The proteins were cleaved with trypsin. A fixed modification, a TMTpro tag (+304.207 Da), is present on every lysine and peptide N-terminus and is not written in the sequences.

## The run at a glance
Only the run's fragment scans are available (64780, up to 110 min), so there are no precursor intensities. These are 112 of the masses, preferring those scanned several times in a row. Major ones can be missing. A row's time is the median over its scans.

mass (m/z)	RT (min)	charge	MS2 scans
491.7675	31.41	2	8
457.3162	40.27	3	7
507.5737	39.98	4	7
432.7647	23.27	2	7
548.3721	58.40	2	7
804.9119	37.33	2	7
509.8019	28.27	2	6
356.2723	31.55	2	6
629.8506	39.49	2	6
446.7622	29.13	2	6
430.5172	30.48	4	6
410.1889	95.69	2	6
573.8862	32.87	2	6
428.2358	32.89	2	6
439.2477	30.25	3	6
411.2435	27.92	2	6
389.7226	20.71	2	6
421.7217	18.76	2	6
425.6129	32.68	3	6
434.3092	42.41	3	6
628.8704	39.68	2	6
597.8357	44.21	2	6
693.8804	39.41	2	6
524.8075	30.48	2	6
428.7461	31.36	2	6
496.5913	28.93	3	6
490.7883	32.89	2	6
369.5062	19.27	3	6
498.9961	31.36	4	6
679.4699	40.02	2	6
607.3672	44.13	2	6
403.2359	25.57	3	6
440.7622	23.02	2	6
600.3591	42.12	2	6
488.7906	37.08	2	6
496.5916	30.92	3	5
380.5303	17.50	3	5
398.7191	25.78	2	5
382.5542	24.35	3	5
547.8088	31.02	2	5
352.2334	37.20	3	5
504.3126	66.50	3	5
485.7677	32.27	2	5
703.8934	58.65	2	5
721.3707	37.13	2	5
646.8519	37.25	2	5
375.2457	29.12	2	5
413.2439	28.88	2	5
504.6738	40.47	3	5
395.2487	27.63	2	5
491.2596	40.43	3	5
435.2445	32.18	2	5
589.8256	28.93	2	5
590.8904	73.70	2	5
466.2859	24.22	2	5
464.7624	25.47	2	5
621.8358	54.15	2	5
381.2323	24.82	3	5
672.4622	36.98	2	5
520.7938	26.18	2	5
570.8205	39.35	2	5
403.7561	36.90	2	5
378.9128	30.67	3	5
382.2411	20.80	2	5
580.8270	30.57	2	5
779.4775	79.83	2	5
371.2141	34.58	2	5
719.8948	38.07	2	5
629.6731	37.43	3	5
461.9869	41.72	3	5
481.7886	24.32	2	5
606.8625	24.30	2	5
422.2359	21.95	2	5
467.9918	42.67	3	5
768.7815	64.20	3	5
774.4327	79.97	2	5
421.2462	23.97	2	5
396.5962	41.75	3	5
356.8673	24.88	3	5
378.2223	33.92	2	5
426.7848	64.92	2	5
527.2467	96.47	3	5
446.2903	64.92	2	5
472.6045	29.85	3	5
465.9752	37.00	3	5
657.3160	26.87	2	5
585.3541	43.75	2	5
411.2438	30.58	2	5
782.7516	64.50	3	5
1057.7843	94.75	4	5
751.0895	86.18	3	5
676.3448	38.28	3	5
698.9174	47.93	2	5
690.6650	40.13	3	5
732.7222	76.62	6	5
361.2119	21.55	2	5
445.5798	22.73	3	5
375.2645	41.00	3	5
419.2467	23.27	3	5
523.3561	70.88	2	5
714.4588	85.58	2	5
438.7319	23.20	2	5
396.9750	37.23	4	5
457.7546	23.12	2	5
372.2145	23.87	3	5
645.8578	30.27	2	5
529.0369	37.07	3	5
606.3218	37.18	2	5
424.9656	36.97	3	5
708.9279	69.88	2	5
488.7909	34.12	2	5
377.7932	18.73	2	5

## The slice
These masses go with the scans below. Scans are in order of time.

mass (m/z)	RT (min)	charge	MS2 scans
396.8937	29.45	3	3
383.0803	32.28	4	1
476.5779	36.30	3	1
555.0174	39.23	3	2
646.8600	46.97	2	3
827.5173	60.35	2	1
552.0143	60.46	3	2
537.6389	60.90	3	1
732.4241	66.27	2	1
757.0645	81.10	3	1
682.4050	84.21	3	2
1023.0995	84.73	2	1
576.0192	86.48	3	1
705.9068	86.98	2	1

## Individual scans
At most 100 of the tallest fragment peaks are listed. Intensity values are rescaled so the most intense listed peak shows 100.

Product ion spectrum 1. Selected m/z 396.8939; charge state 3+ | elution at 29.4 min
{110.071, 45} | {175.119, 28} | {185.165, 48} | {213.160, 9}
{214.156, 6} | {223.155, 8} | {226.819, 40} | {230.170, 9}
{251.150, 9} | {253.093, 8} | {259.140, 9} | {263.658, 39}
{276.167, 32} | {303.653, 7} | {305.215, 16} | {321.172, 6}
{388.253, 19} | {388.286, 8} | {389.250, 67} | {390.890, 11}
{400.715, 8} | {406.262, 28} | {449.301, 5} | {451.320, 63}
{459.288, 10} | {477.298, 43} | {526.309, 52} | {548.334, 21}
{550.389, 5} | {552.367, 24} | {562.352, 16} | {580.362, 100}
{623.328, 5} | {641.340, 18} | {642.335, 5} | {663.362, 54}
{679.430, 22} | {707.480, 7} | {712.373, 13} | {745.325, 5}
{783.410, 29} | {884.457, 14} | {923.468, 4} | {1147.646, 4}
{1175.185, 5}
Proposed peptide: TAADHLTR, very high
Peak assignments: imm. H (110.071), y_1 (175.119), internal HL-28 (223.155), internal HL (251.150), internal DH (253.093), y_2-17 (259.140), y_4^2 (263.658), y_2 (276.167), cleaved tag (305.215), y_5^2 (321.172), y_3 (389.250), precursor-18^3 (390.890), b_5^2 (400.715), b_1 (406.262), a_2 (449.301), b_2-18 (459.288), b_2 (477.298), y_4 (526.309), b_3 (548.334), y_5-18 (623.328), y_5 (641.340), b_4 (663.362), y_6 (712.373), y_7 (783.410)

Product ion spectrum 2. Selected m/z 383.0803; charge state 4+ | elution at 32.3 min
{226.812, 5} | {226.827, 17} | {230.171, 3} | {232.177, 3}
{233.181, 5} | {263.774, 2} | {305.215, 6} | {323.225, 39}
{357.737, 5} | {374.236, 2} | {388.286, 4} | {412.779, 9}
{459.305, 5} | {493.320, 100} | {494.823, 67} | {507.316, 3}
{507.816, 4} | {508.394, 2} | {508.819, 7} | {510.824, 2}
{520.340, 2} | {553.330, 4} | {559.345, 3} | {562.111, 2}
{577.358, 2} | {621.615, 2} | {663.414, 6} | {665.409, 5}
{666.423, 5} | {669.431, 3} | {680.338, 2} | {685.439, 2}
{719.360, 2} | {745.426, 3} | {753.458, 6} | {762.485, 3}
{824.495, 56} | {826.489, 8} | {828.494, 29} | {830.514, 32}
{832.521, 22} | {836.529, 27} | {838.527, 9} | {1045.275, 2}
Proposed peptide: unidentified

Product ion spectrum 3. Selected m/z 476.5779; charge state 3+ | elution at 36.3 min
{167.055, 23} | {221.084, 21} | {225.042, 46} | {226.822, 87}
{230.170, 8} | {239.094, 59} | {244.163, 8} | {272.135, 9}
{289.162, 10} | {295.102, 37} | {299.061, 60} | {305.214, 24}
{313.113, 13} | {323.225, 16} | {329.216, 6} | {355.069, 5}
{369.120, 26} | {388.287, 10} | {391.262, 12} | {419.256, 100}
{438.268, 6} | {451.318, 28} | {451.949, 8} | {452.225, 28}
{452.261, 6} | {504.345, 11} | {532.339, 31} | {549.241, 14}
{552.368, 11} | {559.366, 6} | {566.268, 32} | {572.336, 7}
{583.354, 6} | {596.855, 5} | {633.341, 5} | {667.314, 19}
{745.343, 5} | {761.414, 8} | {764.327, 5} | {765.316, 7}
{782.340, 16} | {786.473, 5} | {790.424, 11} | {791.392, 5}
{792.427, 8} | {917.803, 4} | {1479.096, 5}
Proposed peptide: NLNDTNYNR, very high
Peak assignments: y_2-17 (272.135), y_2 (289.162), cleaved tag (305.214), a_1 (391.262), b_1 (419.256), y_3 (452.225), a_2 (504.345), b_2 (532.339), y_4-17 (549.241), y_4 (566.268), y_5 (667.314), b_4 (761.414), y_6-18 (764.327), y_6-17 (765.316), y_6 (782.340)

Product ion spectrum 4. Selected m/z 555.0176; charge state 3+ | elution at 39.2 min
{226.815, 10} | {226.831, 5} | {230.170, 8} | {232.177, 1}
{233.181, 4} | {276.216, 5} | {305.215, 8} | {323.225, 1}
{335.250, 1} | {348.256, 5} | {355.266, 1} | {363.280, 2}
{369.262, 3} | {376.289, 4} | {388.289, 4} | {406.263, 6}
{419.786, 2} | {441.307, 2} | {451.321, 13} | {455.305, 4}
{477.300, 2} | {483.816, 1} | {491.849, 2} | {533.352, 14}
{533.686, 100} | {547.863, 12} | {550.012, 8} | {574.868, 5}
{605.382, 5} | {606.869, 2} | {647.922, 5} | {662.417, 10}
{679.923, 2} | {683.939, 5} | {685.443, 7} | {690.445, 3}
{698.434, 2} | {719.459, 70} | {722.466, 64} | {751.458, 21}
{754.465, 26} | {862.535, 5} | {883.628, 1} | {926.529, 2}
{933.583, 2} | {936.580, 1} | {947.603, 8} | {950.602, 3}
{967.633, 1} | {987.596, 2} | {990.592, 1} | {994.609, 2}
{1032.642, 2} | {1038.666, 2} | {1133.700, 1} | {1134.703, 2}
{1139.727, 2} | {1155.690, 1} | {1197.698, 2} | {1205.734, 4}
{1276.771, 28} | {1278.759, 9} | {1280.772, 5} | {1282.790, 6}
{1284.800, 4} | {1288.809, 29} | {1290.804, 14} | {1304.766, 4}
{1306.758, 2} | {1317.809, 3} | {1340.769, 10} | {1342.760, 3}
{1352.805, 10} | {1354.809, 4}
Proposed peptide: KTAGM[Oxidation]VK, high
Peak assignments: cleaved tag (305.215), b_1^2 (369.262), b_2^2 (419.786), y_1 (451.321), b_3^2 (455.305), b_4^2 (483.816), precursor-64^3 (533.686), b_6^2 (606.869), y_4-64 (690.445), y_6-64 (862.535), y_6 (926.529)

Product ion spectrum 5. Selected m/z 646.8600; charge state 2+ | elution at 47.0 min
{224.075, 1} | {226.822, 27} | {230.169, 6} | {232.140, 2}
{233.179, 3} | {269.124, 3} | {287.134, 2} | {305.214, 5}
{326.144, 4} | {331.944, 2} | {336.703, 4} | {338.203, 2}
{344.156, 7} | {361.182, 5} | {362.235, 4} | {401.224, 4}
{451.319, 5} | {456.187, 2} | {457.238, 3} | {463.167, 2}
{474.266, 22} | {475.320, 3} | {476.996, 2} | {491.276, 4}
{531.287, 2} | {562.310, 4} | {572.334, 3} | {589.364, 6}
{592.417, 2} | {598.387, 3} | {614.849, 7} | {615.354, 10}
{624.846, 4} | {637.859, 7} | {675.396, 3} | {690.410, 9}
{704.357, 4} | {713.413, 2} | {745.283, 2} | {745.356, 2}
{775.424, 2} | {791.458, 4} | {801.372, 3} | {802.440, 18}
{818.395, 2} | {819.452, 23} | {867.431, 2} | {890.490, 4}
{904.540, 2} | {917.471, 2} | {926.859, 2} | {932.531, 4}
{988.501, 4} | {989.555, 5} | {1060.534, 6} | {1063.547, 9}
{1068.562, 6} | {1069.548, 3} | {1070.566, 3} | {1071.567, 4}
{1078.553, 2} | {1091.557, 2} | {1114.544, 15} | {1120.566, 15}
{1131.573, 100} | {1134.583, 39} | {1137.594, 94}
Proposed peptide: GLNTEIGER, very high
Peak assignments: y_2-17 (287.134), cleaved tag (305.214), y_3-17 (344.156), y_3 (361.182), b_1 (362.235), y_4-17 (457.238), y_4 (474.266), b_2 (475.320), b_3-17 (572.334), b_3 (589.364), precursor-18^2 (637.859), b_4 (690.410), y_6 (704.357), a_5 (791.458), y_7-17 (801.372), y_7 (818.395), b_5 (819.452), a_6 (904.540), b_6 (932.531), b_7 (989.555)

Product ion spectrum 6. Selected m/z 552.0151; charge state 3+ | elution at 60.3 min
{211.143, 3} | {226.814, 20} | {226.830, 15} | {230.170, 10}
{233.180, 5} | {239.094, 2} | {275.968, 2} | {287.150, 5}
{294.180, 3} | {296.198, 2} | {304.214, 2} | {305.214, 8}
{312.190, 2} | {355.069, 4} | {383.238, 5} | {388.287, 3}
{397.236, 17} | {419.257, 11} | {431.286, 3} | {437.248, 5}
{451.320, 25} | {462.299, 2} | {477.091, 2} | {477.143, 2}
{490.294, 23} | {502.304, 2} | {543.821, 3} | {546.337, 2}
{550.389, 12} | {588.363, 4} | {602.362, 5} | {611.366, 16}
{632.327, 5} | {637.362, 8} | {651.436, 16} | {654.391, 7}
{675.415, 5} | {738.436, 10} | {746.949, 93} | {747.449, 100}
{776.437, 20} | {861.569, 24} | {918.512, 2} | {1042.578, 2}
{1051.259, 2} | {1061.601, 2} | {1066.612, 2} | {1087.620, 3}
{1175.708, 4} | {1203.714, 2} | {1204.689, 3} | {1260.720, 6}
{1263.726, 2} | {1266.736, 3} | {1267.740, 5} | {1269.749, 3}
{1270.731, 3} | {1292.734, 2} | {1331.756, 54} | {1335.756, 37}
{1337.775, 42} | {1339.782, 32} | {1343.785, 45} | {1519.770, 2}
Proposed peptide: NAFRPLTVK, very high
Peak assignments: internal PLT-18 (294.180), cleaved tag (305.214), internal PLT (312.190), b_4^2 (397.236), b_1 (419.257), y_5^2 (431.286), b_5-17^2 (437.248), y_1 (451.320), a_2 (462.299), b_2 (490.294), b_6^2 (502.304), b_7-18^2 (543.821), precursor-17^3 (546.337), y_2 (550.389), b_8^2 (602.362), b_3 (637.362), y_3 (651.436), b_4-17 (776.437), y_5 (861.569), b_7-17 (1087.620), b_8 (1203.714)

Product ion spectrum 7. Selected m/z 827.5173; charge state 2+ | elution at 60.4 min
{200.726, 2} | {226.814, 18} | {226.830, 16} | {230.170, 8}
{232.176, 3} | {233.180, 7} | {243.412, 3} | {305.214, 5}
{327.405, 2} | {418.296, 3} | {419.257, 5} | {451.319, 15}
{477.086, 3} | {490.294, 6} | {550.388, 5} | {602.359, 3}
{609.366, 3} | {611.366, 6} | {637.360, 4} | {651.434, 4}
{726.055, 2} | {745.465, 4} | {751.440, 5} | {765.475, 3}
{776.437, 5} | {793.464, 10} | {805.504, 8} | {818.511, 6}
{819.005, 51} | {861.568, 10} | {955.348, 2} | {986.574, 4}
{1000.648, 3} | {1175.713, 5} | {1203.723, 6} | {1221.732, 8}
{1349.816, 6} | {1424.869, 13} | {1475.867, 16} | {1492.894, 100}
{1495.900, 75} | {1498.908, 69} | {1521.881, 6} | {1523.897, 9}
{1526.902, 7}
The same neutral mass as scan 6, at another charge and at about the same time. The peaks in common include that scan's b_2, b_3, b_8, b_8^2, y_1, y_2, y_3 and y_5.
Proposed peptide: NAFRPLTVK, very high
Peak assignments: cleaved tag (305.214), b_1 (419.257), y_1 (451.319), b_2 (490.294), y_2 (550.388), b_8^2 (602.359), a_3 (609.366), b_3 (637.360), y_3 (651.434), b_4-17 (776.437), b_4 (793.464), precursor-18^2 (818.511), precursor-17^2 (819.005), y_5 (861.568), b_6-17 (986.574), y_6-17 (1000.648), a_8 (1175.713), b_8 (1203.723)

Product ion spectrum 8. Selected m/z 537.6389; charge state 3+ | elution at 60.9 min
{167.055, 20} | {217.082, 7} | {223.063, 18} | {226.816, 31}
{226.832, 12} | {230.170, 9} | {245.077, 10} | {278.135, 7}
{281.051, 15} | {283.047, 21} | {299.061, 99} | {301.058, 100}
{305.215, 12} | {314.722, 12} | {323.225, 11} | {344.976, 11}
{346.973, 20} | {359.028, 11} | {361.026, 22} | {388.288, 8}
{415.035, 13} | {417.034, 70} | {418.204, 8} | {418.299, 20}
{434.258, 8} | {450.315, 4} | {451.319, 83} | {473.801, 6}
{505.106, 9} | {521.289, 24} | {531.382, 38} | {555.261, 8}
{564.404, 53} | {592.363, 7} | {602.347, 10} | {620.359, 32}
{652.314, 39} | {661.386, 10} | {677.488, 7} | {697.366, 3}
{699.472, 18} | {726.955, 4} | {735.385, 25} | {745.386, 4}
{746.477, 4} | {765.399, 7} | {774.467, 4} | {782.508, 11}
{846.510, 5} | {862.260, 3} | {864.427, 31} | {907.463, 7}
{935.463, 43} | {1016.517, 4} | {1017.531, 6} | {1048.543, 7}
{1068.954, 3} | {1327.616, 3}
Proposed peptide: LLPAM[Oxidation]LPHGEGR, high
Peak assignments: y_5^2 (278.135), cleaved tag (305.215), y_4 (418.204), b_1 (418.299), b_2 (531.382), y_5 (555.261), y_6 (652.314), b_4 (699.472), y_7 (765.399), b_5-64 (782.508), b_5 (846.510)

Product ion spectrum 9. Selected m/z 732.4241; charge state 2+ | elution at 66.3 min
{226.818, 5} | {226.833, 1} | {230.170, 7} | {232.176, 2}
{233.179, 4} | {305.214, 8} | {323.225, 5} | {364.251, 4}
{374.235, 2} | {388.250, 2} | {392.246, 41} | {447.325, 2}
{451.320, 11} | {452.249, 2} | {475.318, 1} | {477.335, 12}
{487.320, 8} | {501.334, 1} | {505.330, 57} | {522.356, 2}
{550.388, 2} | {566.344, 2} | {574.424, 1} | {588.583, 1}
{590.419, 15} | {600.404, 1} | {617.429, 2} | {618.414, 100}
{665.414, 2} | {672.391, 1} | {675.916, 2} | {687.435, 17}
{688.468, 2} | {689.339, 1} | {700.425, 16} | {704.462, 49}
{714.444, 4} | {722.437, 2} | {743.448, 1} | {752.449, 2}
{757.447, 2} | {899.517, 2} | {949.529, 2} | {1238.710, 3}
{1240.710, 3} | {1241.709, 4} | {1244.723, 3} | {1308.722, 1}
Proposed peptide: M[Oxidation]IFSVDK, high
Peak assignments: cleaved tag (305.214), y_1 (451.320), b_1 (452.249), b_2-64 (501.334), y_2 (566.344), y_3 (665.414), precursor-64^2 (700.425), y_4 (752.449), y_5 (899.517), b_6-64 (949.529)

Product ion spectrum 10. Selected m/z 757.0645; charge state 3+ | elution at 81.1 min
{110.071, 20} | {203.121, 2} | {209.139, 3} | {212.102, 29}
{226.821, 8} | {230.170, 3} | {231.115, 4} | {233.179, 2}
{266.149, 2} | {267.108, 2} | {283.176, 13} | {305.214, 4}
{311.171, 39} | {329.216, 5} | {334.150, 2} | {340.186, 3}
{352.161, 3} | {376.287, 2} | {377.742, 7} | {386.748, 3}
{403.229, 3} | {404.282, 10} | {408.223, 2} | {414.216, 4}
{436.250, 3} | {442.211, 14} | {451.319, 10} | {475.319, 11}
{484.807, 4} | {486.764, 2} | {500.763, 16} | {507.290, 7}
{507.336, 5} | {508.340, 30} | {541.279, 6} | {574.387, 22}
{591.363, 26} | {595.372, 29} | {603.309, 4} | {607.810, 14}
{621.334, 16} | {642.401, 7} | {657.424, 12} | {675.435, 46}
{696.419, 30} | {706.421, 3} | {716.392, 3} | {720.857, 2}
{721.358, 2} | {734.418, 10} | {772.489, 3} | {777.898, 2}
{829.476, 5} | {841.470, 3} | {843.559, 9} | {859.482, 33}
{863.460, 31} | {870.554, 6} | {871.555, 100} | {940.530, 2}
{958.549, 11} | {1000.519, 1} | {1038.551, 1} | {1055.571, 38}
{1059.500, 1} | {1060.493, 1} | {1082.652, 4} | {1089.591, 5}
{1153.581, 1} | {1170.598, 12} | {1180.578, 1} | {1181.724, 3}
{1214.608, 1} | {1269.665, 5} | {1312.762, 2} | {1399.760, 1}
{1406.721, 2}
Proposed peptide: MANLEHVDPELIAEIDR, very high
Peak assignments: imm. H (110.071), cleaved tag (305.214), internal PEL (340.186), internal HVD (352.161), y_3 (403.229), b_1 (436.250), b_6^2 (500.763), b_2 (507.290), y_5 (603.309), b_8^2 (607.810), b_3 (621.334), a_4 (706.421), y_6 (716.392), b_10^2 (720.857), b_10^2 iso1 (721.358), b_4 (734.418), y_7 (829.476), b_5 (863.460), b_6 (1000.519), y_9-17 (1038.551), y_9 (1055.571), y_10-17 (1153.581), y_10 (1170.598), b_8 (1214.608), y_11 (1269.665), y_12 (1406.721)

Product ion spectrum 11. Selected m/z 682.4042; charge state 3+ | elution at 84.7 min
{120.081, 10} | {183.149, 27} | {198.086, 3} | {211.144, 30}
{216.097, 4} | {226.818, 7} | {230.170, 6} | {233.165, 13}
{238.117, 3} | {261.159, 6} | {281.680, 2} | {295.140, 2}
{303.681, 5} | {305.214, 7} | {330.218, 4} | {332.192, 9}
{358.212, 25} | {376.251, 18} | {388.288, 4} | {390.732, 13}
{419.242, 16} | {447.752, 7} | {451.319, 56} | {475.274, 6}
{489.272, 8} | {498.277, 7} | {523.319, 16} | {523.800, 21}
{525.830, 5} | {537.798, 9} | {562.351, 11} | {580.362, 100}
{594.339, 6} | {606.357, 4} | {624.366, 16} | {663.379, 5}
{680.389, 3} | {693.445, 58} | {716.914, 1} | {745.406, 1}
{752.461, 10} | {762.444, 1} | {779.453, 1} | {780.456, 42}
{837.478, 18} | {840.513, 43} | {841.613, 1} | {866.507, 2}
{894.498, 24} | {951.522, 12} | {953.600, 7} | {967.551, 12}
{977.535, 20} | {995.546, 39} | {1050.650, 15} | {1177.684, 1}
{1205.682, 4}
Proposed peptide: AFTGVGGTPLFIEK, very high
Peak assignments: imm. F (120.081), internal PL-28 (183.149), internal GGT-18 (198.086), internal PL (211.144), internal GGT (216.097), internal LF-28 (233.165), internal LF (261.159), y_2-18^2 (281.680), cleaved tag (305.214), internal PLF (358.212), b_1 (376.251), y_1 (451.319), b_2 (523.319), y_6^2 (525.830), y_2-18 (562.351), y_2 (580.362), b_3-18 (606.357), b_3 (624.366), b_4-18 (663.379), y_3 (693.445), a_5 (752.461), b_5-18 (762.444), b_5 (780.456), b_6 (837.478), y_4 (840.513), a_7 (866.507), b_7 (894.498), y_5 (953.600), a_8 (967.551), b_8-18 (977.535), b_8 (995.546), y_6 (1050.650), a_10 (1177.684), b_10 (1205.682)

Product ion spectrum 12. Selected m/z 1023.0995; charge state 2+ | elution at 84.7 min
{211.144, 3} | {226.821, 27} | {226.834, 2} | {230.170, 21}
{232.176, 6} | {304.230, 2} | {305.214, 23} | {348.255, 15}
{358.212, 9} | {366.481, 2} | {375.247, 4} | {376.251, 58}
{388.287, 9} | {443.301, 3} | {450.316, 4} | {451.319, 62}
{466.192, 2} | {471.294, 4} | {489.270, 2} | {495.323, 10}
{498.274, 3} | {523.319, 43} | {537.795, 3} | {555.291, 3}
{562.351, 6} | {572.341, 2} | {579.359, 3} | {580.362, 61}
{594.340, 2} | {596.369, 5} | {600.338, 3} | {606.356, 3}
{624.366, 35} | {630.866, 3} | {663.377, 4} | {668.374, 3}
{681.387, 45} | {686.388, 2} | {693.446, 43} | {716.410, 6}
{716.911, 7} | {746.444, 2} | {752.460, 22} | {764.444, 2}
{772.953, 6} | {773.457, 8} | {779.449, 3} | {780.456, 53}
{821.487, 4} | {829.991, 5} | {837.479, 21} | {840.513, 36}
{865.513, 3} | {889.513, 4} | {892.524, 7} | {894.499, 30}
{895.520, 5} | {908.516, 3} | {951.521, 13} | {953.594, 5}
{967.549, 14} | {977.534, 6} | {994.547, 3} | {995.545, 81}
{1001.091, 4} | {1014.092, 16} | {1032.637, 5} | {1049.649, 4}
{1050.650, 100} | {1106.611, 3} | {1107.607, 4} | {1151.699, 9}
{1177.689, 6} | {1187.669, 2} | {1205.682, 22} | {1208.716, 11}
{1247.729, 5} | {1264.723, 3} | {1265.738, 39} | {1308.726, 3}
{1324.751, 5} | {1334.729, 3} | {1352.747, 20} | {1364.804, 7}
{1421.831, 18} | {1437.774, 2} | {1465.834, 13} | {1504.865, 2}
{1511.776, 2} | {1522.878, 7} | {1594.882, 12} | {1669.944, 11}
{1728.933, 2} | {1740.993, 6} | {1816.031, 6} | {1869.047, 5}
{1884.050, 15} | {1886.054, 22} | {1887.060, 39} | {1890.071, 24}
Same neutral mass as scan 11, at another charge and at about the same time. Shared peaks include that scan's b_8, b_10, y_1, y_2, y_3, y_4, y_5 and y_6.
Proposed peptide: AFTGVGGTPLFIEK, very high
Peak assignments: internal PL (211.144), cleaved tag (305.214), a_1 (348.255), internal PLF (358.212), b_1 (376.251), y_1 (451.319), internal PLFI (471.294), a_2 (495.323), b_2 (523.319), y_2-18 (562.351), y_2 (580.362), a_3 (596.369), internal PLFIE (600.338), b_3-18 (606.356), b_3 (624.366), b_4-18 (663.377), b_4 (681.387), y_3 (693.446), a_5 (752.460), b_5 (780.456), b_6 (837.479), y_4 (840.513), b_7 (894.499), y_5 (953.594), a_8 (967.549), b_8-18 (977.534), b_8 (995.545), precursor-18^2 (1014.092), y_6-18 (1032.637), y_6 (1050.650), y_7 (1151.699), a_10 (1177.689), b_10-18 (1187.669), b_10 (1205.682), y_8 (1208.716), y_9-18 (1247.729), y_9 (1265.738), a_11 (1324.751), b_11-18 (1334.729), b_11 (1352.747), y_10 (1364.804), y_11 (1421.831), b_12 (1465.834), y_12-18 (1504.865), y_12 (1522.878), b_13 (1594.882), y_13 (1669.944)

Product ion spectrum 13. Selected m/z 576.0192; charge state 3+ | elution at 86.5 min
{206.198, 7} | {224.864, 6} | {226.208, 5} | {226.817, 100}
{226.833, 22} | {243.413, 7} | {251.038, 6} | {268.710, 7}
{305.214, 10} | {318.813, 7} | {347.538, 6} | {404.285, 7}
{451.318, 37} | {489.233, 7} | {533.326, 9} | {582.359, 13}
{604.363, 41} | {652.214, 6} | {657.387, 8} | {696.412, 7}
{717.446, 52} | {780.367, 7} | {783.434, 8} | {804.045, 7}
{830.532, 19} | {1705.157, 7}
Proposed peptide: VEALLLSNMK, very high
Peak assignments: cleaved tag (305.214), b_1 (404.285), y_1 (451.318), b_2 (533.326), y_2 (582.359), b_3 (604.363), y_3 (696.412), b_4 (717.446), y_4 (783.434), b_5 (830.532)

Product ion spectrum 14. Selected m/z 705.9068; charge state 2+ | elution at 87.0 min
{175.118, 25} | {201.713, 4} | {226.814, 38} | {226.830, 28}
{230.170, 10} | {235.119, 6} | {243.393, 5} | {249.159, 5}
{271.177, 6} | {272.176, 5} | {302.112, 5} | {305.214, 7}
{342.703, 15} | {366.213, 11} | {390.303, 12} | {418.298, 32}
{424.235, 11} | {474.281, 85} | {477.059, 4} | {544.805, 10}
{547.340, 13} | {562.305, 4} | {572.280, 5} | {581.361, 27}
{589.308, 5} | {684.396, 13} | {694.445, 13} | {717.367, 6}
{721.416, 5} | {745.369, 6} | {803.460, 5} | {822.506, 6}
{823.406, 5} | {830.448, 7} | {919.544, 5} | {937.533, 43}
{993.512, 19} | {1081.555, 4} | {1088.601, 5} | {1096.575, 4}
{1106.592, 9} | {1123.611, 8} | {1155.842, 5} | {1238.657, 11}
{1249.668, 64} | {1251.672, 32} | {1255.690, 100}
Proposed peptide: LYLQDWLR, very high
Peak assignments: y_1 (175.118), y_2-17 (271.177), internal DW (302.112), cleaved tag (305.214), a_1 (390.303), b_1 (418.298), y_3 (474.281), y_4-17 (572.280), b_2 (581.361), y_4 (589.308), b_3 (694.445), y_5 (717.367), b_4 (822.506), y_6 (830.448), b_5 (937.533), y_7 (993.512), b_6-17 (1106.592), b_6 (1123.611)

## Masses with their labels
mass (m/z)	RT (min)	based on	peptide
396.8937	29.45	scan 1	TAADHLTR
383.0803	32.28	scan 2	not assigned
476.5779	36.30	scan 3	NLNDTNYNR
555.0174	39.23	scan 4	KTAGM[Oxidation]VK
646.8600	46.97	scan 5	GLNTEIGER
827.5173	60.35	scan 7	NAFRPLTVK
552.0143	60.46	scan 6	NAFRPLTVK
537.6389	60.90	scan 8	LLPAM[Oxidation]LPHGEGR
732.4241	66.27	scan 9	M[Oxidation]IFSVDK
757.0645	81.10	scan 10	MANLEHVDPELIAEIDR
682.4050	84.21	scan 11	AFTGVGGTPLFIEK
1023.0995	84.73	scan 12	AFTGVGGTPLFIEK
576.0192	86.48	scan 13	VEALLLSNMK
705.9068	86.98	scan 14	LYLQDWLR